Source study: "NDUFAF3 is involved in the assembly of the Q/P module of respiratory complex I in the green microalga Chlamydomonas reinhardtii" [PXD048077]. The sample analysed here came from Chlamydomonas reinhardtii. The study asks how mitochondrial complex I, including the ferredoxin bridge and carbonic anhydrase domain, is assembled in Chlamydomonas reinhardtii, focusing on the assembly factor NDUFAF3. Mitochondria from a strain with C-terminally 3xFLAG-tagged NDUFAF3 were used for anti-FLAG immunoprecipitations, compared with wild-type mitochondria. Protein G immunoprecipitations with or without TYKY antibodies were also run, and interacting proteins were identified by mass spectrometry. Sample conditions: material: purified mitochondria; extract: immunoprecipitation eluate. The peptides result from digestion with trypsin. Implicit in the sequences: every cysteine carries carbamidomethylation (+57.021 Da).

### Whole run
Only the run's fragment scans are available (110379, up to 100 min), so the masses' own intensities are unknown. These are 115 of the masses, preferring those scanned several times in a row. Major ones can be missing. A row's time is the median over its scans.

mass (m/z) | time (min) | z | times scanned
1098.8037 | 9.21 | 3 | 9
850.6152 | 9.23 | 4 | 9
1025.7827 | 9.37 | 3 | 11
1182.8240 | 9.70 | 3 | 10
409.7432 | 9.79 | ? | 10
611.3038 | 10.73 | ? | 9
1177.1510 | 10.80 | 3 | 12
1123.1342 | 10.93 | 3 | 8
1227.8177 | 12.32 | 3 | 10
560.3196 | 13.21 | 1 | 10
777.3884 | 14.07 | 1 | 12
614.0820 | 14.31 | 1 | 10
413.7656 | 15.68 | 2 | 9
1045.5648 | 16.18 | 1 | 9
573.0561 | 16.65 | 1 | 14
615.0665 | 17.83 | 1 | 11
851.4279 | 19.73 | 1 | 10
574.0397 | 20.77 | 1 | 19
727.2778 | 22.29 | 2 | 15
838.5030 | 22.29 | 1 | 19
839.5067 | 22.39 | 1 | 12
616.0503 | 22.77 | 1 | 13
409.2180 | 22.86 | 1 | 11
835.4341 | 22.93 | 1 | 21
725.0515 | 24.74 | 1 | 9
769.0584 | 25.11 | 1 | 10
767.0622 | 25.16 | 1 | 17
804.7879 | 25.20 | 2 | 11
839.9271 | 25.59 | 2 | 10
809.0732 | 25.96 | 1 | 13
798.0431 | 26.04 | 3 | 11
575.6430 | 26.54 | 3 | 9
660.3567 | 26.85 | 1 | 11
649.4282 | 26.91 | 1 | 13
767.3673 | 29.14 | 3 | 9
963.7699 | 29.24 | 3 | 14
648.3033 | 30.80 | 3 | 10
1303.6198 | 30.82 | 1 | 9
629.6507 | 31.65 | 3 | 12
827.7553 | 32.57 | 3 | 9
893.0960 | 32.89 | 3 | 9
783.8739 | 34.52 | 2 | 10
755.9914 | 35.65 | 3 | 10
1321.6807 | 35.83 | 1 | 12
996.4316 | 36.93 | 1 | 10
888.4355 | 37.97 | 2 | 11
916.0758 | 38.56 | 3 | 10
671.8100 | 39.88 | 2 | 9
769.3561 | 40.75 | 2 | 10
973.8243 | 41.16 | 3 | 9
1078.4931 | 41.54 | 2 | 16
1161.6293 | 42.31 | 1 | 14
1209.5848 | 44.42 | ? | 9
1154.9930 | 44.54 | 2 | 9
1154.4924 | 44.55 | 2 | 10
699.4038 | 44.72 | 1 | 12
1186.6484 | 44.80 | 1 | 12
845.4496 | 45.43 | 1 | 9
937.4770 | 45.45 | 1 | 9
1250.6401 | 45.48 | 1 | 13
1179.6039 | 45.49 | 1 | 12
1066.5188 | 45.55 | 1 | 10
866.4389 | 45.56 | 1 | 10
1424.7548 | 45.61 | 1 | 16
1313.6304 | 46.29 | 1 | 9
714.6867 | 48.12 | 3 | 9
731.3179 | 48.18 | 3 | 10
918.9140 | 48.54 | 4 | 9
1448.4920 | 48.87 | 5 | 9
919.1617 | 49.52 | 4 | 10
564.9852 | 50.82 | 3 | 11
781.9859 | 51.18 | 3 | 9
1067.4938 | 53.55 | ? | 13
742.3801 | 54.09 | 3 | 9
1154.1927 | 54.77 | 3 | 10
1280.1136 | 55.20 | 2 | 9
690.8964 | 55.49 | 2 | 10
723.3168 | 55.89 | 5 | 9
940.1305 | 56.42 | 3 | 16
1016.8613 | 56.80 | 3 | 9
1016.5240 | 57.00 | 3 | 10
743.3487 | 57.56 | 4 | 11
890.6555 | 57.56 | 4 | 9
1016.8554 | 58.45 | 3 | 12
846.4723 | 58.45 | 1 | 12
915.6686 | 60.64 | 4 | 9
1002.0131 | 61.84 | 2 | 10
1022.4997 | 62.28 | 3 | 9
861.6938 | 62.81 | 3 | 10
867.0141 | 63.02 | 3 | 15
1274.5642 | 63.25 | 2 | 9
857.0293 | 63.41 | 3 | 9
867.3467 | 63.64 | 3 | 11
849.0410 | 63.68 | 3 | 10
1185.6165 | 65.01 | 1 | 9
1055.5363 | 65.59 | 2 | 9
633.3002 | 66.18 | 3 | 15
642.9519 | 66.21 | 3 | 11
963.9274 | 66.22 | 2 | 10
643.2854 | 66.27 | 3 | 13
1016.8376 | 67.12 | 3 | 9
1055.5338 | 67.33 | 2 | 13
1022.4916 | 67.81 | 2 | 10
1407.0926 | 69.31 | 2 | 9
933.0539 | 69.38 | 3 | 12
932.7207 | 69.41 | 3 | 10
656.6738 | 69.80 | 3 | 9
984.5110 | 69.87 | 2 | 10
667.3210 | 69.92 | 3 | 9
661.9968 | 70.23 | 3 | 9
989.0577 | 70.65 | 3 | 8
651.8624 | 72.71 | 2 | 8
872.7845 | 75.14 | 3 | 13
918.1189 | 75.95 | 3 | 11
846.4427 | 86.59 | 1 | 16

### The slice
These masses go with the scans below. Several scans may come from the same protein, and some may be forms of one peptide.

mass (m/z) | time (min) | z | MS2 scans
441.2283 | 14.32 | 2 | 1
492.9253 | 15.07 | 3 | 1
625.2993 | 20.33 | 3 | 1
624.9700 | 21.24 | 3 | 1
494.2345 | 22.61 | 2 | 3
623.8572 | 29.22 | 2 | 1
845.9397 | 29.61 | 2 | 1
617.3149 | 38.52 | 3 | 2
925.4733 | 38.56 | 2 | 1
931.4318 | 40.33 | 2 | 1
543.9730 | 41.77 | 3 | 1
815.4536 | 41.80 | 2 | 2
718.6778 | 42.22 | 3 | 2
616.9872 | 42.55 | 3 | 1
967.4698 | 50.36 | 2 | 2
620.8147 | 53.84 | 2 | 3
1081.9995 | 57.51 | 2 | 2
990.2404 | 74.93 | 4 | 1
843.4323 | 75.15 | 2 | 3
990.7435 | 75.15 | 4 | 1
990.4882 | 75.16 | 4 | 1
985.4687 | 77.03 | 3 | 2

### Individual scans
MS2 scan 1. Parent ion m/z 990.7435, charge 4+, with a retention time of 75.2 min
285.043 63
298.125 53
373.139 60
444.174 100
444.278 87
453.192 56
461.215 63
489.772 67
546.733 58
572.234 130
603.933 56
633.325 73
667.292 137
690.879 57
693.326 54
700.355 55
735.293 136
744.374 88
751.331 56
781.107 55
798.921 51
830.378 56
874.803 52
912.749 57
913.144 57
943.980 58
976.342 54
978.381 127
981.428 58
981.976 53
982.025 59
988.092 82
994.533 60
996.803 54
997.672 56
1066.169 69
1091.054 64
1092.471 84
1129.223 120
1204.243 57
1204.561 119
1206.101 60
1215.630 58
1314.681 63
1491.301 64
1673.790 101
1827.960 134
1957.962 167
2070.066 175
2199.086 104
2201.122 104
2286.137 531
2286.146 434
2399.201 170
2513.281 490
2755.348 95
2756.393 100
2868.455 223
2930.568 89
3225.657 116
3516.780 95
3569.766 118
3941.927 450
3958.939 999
Likeliest peptide: ADEGAQYDQLIEINLSELEPHVN(+0.98)GPFTPDLAHPLSK at M+1, 0.85
Assignments:
3958.939  p
2286.137  y21
2513.281  y23
2868.455  y26
2070.066  y19
2399.201  y22
735.293  b7
1827.960  y17
572.234  b6
978.381  b9
1204.561  b11
3569.766  y32-NH3
2199.086  y20
1673.790  b15
444.174  b5
2755.348  y25
444.278  y4
1091.054  y20-H2O++
1491.301  y27++
373.139  b4
994.533  y27+++
943.980  y34++++

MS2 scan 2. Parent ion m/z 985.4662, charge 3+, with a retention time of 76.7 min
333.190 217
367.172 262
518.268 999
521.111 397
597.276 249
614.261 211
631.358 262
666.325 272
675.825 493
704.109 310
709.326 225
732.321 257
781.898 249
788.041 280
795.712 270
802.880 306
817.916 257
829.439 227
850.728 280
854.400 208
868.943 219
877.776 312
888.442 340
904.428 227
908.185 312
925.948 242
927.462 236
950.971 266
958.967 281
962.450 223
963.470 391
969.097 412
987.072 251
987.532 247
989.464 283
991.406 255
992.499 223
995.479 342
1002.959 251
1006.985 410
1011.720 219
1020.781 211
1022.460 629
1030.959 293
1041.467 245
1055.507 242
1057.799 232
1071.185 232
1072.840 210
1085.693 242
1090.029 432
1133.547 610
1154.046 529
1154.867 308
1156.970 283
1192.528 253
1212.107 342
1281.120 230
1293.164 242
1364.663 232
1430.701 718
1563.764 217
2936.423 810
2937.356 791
Likeliest peptide: DGIMDVFDKIGGTVLSNSCGPCIGQWK, 0.60
Assignments:
518.268  y4
1430.701  b14-H2O
1154.046  y21-NH3++
1212.107  y22++
888.442  y7
958.967  y18-NH3++
666.325  b13-H2O++
631.358  y5
1192.528  y10
333.190  y2

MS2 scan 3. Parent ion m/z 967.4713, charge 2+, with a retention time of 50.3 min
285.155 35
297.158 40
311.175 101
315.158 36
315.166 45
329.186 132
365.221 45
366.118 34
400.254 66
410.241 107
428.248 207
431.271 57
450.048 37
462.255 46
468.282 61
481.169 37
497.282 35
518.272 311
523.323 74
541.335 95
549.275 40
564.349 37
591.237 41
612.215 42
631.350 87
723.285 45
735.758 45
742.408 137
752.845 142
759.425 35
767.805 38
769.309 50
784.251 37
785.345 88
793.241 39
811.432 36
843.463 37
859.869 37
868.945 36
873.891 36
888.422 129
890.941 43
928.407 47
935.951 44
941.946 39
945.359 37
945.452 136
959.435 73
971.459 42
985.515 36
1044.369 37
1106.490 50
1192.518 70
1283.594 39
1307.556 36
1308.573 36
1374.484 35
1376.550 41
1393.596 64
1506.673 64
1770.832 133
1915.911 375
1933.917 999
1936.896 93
Likeliest peptide: IGGTVLSNSCGPCIGQWK, 0.90
Assignments:
1933.917  p
518.272  y4
428.248  b5
742.408  b8
945.452  y8
329.186  b4
888.422  y7
410.241  b5-H2O
311.175  b4-H2O
541.335  b6
631.350  y5
523.323  b6-H2O
1192.518  y10
400.254  a5
1393.596  y12
1506.673  y13
315.166  internal-LSN
971.459  b10-H2O
1376.550  y12-NH3
811.432  b9-H2O
873.891  y16-NH3++

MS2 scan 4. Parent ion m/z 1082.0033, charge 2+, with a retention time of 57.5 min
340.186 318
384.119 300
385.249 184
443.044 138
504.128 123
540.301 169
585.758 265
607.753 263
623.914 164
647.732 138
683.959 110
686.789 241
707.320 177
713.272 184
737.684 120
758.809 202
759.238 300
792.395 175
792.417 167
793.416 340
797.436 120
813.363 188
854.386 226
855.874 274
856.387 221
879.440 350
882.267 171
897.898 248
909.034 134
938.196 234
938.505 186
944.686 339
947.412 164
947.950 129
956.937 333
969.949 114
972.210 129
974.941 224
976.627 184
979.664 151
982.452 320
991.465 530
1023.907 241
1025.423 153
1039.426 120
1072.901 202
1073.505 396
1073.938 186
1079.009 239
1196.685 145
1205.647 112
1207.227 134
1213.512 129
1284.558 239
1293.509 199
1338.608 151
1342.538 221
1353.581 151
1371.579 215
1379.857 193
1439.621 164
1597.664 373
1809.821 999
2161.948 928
Likeliest peptide: NDGNPATHCFVASPELVTAY, 0.85
Assignments:
1809.821  b17
991.465  b19++
1597.664  b15
879.440  y8
982.452  b19-H2O++
340.186  internal-PEL
384.119  b4-NH3
855.874  b16++
1284.558  b12
1371.579  b13
385.249  internal-LVTA
540.301  internal-PELVT
792.417  y7
947.412  b18-NH3++
1353.581  b13-H2O
1213.512  b11

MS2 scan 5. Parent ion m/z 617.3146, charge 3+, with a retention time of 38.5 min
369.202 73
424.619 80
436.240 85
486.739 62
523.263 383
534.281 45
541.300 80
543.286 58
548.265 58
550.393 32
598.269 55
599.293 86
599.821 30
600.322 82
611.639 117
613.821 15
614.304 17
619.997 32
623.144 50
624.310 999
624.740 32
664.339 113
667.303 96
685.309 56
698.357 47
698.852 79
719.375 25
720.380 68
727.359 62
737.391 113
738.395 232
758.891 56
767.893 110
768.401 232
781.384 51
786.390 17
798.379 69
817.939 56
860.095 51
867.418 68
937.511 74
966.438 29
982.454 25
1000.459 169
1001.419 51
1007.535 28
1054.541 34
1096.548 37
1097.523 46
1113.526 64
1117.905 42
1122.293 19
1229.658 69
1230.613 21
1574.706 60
Likeliest peptide: TDVPKGEAN(+0.98)SIITSFNR, 0.95
Assignments:
624.310  y5
523.263  y4
1000.459  b10
611.639  p-NH3+++
664.339  b13++
737.391  y6
767.893  y14++
541.300  b5
698.852  b14-H2O++
937.511  y8
369.202  y6++
720.380  y6-NH3
1113.526  b11
727.359  b7
548.265  b11-H2O++
758.891  y14-H2O++
781.384  b15++
982.454  b10-H2O
719.375  y13++
613.821  b12++

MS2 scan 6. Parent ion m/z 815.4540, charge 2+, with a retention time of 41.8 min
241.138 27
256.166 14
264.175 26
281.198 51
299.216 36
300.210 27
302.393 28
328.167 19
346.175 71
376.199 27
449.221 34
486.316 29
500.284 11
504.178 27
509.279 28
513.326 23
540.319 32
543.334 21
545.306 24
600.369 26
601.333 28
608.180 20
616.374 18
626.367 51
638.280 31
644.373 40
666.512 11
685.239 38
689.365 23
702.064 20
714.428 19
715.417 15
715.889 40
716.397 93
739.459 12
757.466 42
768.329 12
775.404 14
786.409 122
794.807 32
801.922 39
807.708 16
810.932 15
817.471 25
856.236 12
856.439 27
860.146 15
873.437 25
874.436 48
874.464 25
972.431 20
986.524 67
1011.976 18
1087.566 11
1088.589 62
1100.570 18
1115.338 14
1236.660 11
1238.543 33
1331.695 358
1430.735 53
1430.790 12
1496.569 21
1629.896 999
Likeliest peptide: AKVPFTISPGSEQIR, 0.99
Assignments:
1629.896  p
1331.695  y12
786.409  y7
346.175  internal-PFT
986.524  y9
626.367  b6-H2O
281.198  b3-H2O
757.466  b7
644.373  b6
715.889  y13++
873.437  y8
545.306  y4
689.365  y6
543.334  b5
328.167  internal-PFT-H2O
739.459  b7-H2O
1430.790  y13
1087.566  y10

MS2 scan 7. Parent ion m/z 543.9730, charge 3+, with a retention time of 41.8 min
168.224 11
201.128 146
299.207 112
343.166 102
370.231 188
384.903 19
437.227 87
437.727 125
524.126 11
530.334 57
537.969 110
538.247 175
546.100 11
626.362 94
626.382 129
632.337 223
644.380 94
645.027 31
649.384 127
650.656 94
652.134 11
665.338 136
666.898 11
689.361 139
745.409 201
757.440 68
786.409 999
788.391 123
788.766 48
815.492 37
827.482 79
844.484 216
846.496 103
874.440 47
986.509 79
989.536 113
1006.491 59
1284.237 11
The same neutral mass as scan 6, at another charge and at about the same time. Recurring here: that scan's b6, y6, y7 and y9.
Likeliest peptide: AKVPFTISPGSEQIR, 0.90
Assignments:
786.409  y7
632.337  y5
844.484  b8
370.231  b7-H2O++
689.361  y6
299.207  b3
537.969  p-H2O+++
626.362  b6-H2O
644.380  b6
437.227  y8++
827.482  b8-NH3
986.509  y9

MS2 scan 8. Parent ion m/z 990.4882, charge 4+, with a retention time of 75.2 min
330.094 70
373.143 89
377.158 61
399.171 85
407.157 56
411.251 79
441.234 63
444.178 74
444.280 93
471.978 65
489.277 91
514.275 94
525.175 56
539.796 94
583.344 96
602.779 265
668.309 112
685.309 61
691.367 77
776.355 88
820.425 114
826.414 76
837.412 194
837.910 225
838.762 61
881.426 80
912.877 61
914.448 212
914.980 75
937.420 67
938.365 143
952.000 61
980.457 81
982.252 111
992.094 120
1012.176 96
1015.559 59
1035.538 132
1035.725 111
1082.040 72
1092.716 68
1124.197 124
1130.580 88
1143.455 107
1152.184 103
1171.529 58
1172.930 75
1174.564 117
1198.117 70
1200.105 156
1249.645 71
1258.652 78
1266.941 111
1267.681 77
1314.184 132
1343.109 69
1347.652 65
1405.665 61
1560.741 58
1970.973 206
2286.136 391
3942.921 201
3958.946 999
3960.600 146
Likeliest peptide: ADEGAQYDQLIEINLSELEPHVN(+0.98)GPFTPDLAHPLSK, 0.50
Assignments:
3958.946  p
2286.136  y21
1200.105  y22++
1035.538  y19++
1174.564  b21-H2O++
539.796  y10++
444.280  y4
489.277  y9++
444.178  b5
1560.741  b14

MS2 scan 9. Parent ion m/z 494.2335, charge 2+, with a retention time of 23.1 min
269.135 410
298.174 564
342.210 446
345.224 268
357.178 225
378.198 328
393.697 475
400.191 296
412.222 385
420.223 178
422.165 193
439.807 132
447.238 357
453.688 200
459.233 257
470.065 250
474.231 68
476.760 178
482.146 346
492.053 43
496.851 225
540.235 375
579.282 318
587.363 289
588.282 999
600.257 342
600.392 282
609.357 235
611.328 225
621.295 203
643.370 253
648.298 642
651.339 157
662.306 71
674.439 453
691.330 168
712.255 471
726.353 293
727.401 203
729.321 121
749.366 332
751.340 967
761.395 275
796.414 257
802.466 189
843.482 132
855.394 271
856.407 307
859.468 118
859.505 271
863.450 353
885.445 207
Likeliest peptide: MKQAEYFA, 0.95
Assignments:
588.282  b5
751.340  b6
600.257  y5
856.407  y7
400.191  y3
459.233  b4

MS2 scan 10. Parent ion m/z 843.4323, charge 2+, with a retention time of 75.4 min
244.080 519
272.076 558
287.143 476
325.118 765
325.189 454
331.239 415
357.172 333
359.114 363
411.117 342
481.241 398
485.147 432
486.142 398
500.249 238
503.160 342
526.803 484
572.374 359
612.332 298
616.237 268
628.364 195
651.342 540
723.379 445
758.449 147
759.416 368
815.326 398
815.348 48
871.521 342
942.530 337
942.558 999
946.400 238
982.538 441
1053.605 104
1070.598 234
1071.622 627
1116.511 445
Likeliest peptide: (-17.03)-QCSSGLQAIADVAAAIK, 0.90
Assignments:
942.558  y10
526.803  y11-H2O++
485.147  b5-H2O
331.239  y3
815.326  b8
572.374  y6
503.160  b5
871.521  y9
616.237  b6
758.449  y8
1053.605  y11-NH3

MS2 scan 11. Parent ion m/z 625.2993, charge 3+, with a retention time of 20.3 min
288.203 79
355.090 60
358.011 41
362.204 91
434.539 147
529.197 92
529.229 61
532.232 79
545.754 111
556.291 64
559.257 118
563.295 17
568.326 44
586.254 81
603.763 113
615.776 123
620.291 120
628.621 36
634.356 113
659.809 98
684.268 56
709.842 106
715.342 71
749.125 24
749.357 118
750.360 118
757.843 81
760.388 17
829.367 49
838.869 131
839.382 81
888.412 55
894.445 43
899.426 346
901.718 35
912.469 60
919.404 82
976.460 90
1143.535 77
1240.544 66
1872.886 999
Likeliest peptide: VVYGHLDDPEN(+0.98)AEMKR, 0.70
Assignments:
899.426  b8
749.357  y6
545.754  y9++
659.809  y11++
362.204  b3
1240.544  b11
556.291  b5
829.367  y14-H2O++
563.295  y4

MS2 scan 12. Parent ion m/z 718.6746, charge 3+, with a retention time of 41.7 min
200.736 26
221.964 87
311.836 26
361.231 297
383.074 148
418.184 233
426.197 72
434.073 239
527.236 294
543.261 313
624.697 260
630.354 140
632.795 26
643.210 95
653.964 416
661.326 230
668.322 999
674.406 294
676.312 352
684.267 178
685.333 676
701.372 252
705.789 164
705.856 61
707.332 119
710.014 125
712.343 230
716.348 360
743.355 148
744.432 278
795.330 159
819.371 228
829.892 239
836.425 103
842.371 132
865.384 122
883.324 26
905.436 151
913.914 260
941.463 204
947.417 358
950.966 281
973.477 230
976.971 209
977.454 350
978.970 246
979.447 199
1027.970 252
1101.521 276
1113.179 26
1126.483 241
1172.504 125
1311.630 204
Likeliest peptide: VPMSQFEPHEYLN(+0.98)DRYK, 0.35
Assignments:
668.322  y10++
543.261  b5
1101.521  y8
913.914  y14++
1027.970  y16++
819.371  b7
979.447  y15++

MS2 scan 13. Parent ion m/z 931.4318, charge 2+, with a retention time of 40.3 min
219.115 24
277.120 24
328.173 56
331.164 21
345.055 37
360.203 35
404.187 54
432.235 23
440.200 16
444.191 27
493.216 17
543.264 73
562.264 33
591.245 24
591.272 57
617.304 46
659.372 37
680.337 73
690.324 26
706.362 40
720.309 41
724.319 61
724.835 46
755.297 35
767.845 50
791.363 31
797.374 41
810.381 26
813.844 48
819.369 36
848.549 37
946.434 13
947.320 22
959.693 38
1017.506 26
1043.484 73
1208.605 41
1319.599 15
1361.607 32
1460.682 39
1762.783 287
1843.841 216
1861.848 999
Likeliest peptide: VPMSQFEPHEYLNDR, 0.99
Assignments:
1861.848  p
1762.783  y14
1043.484  y8
543.264  b5
680.337  y5
328.173  b3
404.187  y3
767.845  y12++
819.369  b7
791.363  y6-H2O
444.191  internal-PMSQ
690.324  b6
1319.599  y10
946.434  y7

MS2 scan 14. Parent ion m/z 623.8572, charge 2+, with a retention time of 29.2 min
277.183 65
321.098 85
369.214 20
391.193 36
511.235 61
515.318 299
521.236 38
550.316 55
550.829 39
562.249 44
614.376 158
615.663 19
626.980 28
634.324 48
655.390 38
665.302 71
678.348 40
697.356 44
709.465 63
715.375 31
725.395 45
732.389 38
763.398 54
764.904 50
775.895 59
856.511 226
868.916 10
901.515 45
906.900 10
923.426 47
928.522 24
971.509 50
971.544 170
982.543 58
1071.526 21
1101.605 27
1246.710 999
Likeliest peptide: FKDEIVPVATK, 0.99
Assignments:
515.318  y5
856.511  y8
971.544  y9
614.376  y6
709.465  y7-H2O
982.543  b9-NH3
550.316  y10++
732.389  b6
391.193  b3
715.375  b6-NH3
928.522  b8
369.214  internal-PVAT

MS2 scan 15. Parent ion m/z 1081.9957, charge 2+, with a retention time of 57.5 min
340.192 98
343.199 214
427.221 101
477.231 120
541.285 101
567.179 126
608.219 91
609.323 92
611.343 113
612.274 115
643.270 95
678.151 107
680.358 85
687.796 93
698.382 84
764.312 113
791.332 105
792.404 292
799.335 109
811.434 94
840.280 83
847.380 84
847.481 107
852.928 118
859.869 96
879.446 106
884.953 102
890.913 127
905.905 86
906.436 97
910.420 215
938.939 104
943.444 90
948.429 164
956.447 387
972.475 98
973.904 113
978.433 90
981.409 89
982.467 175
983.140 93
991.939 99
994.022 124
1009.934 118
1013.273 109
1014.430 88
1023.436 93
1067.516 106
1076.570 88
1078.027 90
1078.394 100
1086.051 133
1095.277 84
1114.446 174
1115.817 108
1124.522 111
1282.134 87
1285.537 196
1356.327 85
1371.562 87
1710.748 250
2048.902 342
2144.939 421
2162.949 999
Same precursor as scan 4 and at about the same time. The peaks in common include scan 4's b13, y7 and y8.
Likeliest peptide: NDGNPATHCFVASPELVTAY, 0.80
Assignments:
2048.902  y19
792.404  y7
1710.748  b16
982.467  b19-H2O++
1114.446  b10
799.335  b15++
879.446  y8
938.939  y17++
1371.562  b13
847.380  b16-NH3++

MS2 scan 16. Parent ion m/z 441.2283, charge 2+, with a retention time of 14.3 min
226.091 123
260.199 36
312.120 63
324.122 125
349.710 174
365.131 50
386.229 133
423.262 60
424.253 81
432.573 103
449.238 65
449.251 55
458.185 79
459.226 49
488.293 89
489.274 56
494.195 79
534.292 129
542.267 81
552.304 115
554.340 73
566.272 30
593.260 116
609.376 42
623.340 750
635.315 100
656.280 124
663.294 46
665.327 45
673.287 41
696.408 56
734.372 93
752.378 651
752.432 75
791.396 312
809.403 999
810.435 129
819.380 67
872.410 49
Likeliest peptide: AGEAEYLK at M+1, 0.99
Assignments:
809.403  y7
623.340  y5
752.378  y6
791.396  y7-H2O
534.292  y4-H2O
552.304  y4
734.372  y6-H2O
458.185  b5
423.262  y3
260.199  y2

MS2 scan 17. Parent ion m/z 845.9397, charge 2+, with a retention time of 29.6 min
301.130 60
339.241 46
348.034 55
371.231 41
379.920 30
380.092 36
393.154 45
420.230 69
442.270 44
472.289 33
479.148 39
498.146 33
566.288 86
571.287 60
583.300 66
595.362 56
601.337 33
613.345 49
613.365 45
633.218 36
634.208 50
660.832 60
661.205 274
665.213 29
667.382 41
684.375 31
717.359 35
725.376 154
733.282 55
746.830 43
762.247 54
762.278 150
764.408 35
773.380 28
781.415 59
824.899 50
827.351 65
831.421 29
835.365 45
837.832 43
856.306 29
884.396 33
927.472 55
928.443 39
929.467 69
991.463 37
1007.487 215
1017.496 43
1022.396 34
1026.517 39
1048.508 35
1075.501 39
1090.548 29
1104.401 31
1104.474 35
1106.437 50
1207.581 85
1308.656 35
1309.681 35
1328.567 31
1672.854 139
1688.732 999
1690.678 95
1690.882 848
Likeliest peptide: EIKLEAPHGDELPSR, 0.90
Assignments:
1690.882  p
1007.487  y9
1207.581  y11
660.832  y12++
781.415  y14++
613.365  b5
371.231  b3
764.408  b7-NH3
601.337  y5
472.289  y4
1090.548  b10
773.380  y7

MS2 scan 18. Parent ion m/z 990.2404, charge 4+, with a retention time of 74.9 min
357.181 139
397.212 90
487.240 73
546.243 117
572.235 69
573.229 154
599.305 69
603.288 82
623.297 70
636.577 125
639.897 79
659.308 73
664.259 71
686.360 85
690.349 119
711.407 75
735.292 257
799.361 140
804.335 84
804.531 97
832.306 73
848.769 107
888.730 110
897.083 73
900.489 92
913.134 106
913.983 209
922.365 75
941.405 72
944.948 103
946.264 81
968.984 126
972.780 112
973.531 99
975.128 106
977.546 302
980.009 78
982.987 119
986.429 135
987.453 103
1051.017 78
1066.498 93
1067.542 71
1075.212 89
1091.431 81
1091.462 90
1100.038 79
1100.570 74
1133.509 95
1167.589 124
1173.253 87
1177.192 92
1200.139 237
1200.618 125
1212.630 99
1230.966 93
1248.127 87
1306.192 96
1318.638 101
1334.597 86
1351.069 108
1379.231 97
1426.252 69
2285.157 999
Likeliest peptide: ADEGAQYDQLIEINLSELEPHVNGPFTPDLAHPLSK, 0.60
Assignments:
2285.157  y21
977.546  y9
735.292  b7
913.983  y17++
1318.638  b24++
397.212  internal-PDLA
1091.462  b10
1075.212  y29+++
1248.127  y23-NH3++
832.306  b8-H2O
572.235  b6

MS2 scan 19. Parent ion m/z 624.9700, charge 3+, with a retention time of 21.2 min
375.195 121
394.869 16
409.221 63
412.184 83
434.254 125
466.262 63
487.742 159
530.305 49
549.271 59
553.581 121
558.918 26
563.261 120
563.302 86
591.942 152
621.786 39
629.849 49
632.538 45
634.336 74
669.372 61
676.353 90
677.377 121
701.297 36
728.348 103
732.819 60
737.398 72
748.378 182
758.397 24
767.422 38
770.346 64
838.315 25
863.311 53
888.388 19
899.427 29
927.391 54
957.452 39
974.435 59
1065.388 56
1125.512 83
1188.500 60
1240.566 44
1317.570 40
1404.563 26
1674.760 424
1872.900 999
Likeliest peptide: VVYGHLDDPENAEMKR, 0.90
Assignments:
1872.900  p
1674.760  y14
748.378  y6
487.742  y8++
591.942  y15+++
434.254  y3
563.261  b10++
563.302  y4
412.184  internal-PENA
1125.512  b10
634.336  y5
669.372  b6
957.452  y8-NH3
899.427  b8

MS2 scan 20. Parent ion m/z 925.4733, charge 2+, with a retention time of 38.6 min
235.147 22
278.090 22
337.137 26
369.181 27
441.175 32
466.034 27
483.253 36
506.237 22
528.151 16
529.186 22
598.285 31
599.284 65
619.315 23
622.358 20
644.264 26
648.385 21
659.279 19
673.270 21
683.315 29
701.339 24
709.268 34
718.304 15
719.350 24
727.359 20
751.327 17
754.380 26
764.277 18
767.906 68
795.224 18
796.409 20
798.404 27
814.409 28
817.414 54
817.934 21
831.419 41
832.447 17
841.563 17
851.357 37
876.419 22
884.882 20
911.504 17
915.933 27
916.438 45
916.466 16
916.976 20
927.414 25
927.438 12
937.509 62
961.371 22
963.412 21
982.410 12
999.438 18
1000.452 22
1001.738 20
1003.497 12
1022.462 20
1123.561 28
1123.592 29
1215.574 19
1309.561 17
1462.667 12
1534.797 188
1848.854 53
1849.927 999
Likeliest peptide: TDVPKGEAN(+0.98)SIITSFNR, 0.35
Assignments:
1849.927  p
1534.797  y14
767.906  y14++
937.509  y8
1123.561  y10
798.404  b8
1000.452  b10
506.237  y4-NH3
916.976  p-H2O++ 13C
727.359  b7
916.466  p-H2O++

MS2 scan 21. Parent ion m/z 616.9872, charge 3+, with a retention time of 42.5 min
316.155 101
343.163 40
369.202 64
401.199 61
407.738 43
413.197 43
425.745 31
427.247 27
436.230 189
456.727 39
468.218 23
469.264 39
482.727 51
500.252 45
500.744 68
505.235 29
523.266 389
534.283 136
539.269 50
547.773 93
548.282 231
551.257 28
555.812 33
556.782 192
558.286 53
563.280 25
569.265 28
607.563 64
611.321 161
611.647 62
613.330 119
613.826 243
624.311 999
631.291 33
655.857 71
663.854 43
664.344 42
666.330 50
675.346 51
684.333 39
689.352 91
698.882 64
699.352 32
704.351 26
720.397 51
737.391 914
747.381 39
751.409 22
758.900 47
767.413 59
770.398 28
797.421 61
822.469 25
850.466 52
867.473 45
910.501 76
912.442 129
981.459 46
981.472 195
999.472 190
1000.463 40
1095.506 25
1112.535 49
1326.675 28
Compared with scan 5, the neutral mass is about 0.98 Da lighter. The peaks in common include that scan's y4, y5, y6 and y6++. Moved by the same mass, divided by the ion's charge: that scan's b10 to 999.472, b12++ to 613.330, b13++ to 663.854, y14++ to 767.413.
Likeliest peptide: TDVPKGEANSIITSFNR, 0.99
Assignments:
624.311  y5
737.391  y6
523.266  y4
556.782  b11++
999.472  b10
436.230  y3
611.321  p-NH3+++
912.442  b9
613.330  b12++
316.155  b3
547.773  b11-H2O++
369.202  y6++
767.413  y14++
850.466  y7
758.900  y14-NH3++
981.459  b10-H2O
413.197  b4
663.854  b13++
456.727  b9++
469.264  y8++
425.745  y7++
1326.675  b13

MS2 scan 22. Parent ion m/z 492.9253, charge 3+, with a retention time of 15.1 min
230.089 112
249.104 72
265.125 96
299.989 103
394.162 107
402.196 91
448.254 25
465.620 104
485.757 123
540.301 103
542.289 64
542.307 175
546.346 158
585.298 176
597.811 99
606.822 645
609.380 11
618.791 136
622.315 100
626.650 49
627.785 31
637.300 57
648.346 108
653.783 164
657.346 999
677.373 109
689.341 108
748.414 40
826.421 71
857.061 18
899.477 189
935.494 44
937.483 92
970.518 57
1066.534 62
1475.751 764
Likeliest peptide: YTELAGEHKGIMK, 0.99
Assignments:
657.346  y12++
606.822  y11++
899.477  y8
542.307  y10++
485.757  y9++
648.346  y12-H2O++
394.162  b3
597.811  y11-H2O++
970.518  y9
448.254  y4

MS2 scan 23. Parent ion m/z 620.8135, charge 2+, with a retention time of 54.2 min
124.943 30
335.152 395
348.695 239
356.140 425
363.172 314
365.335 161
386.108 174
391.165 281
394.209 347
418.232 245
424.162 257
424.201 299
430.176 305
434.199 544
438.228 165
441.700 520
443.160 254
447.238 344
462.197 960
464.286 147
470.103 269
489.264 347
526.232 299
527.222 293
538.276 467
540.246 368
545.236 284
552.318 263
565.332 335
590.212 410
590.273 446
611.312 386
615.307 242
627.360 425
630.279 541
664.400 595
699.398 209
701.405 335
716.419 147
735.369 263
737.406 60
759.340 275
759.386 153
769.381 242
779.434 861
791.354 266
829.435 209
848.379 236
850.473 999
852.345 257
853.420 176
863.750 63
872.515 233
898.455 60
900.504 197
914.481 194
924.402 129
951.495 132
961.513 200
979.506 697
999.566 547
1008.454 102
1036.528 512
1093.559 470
Likeliest peptide: FGGEADLSFAVK, 0.99
Assignments:
850.473  y8
462.197  b5
779.434  y7
979.506  y9
664.400  y6
434.199  a5
1036.528  y10
1093.559  y11
538.276  y11-H2O++
391.165  b4
759.340  b8-H2O
961.513  y9-H2O
464.286  y4
924.402  b9

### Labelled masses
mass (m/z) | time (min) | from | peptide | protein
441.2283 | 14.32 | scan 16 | AGEAEYLK at M+1 | Uncharacterized protein (A8JHY4)
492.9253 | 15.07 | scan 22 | YTELAGEHKGIMK | Uncharacterized protein (A8JHY4)
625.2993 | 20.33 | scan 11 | VVYGHLDDPEN(+0.98)AEMKR (uncertain) | Aconitate hydratase, mitochondrial (A0A2K3E7I5), if the peptide is right
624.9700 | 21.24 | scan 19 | VVYGHLDDPENAEMKR | Aconitate hydratase, mitochondrial (A0A2K3E7I5)
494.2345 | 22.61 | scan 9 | MKQAEYFA | Uncharacterized protein (A8JHY4)
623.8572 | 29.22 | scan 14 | FKDEIVPVATK | acetyl-CoA C-acyltransferase (A8J6J6)
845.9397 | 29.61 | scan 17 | EIKLEAPHGDELPSR | Aconitate hydratase, mitochondrial (A0A2K3E7I5)
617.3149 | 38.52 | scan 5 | TDVPKGEAN(+0.98)SIITSFNR | Aconitate hydratase, mitochondrial (A0A2K3E7I5)
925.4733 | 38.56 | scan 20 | TDVPKGEAN(+0.98)SIITSFNR (only a guess) | Aconitate hydratase, mitochondrial (A0A2K3E7I5), if the peptide is right
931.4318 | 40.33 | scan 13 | VPMSQFEPHEYLNDR | Aconitate hydratase, mitochondrial (A0A2K3E7I5)
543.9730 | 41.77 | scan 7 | AKVPFTISPGSEQIR | Aconitate hydratase, mitochondrial (A0A2K3E7I5)
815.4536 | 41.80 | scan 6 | AKVPFTISPGSEQIR | Aconitate hydratase, mitochondrial (A0A2K3E7I5)
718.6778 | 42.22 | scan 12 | VPMSQFEPHEYLN(+0.98)DRYK (only a guess) | Aconitate hydratase, mitochondrial (A0A2K3E7I5), if the peptide is right
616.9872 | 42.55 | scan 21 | TDVPKGEANSIITSFNR | Aconitate hydratase, mitochondrial (A0A2K3E7I5)
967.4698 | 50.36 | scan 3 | IGGTVLSNSCGPCIGQWK | Aconitate hydratase, mitochondrial (A0A2K3E7I5)
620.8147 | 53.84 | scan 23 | FGGEADLSFAVK | Aconitate hydratase, mitochondrial (A0A2K3E7I5)
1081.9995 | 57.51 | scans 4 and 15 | NDGNPATHCFVASPELVTAY | Aconitate hydratase, mitochondrial (A0A2K3E7I5)
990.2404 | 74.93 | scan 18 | ADEGAQYDQLIEINLSELEPHVNGPFTPDLAHPLSK (uncertain) | Aconitate hydratase, mitochondrial (A0A2K3E7I5), if the peptide is right
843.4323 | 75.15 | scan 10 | (-17.03)-QCSSGLQAIADVAAAIK | acetyl-CoA C-acyltransferase (A8J6J6)
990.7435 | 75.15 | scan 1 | ADEGAQYDQLIEINLSELEPHVN(+0.98)GPFTPDLAHPLSK at M+1 | Aconitate hydratase, mitochondrial (A0A2K3E7I5)
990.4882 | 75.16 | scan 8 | ADEGAQYDQLIEINLSELEPHVN(+0.98)GPFTPDLAHPLSK (uncertain) | Aconitate hydratase, mitochondrial (A0A2K3E7I5), if the peptide is right
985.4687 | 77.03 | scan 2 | DGIMDVFDKIGGTVLSNSCGPCIGQWK (uncertain) | Aconitate hydratase, mitochondrial (A0A2K3E7I5), if the peptide is right

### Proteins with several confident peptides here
- Scans 1, 3, 4, 5, 6, 7, 13, 17, 19, 21 and 23: 9 peptides of Aconitate hydratase, mitochondrial (CHLRE_01g042750v5, A0A2K3E7I5). These scans cover residues 61-75, 100-115, 175-186, 369-404, 451-465, 480-497, 499-515, 521-540 and 562-576 of its 828 residues. Scans 2, 8, 11, 12, 15, 18 and 20 may belong here too.
- Scans 9, 16 and 22: 3 peptides of Uncharacterized protein (CHLRE_12g516450v5, A8JHY4). These scans cover residues 193-200, 206-218 and 222-229 of its 229 residues.
- Scans 10 and 14: 2 peptides of acetyl-CoA C-acyltransferase (CHLRE_17g723650v5, A8J6J6). These scans cover residues 134-150 and 231-241 of its 461 residues.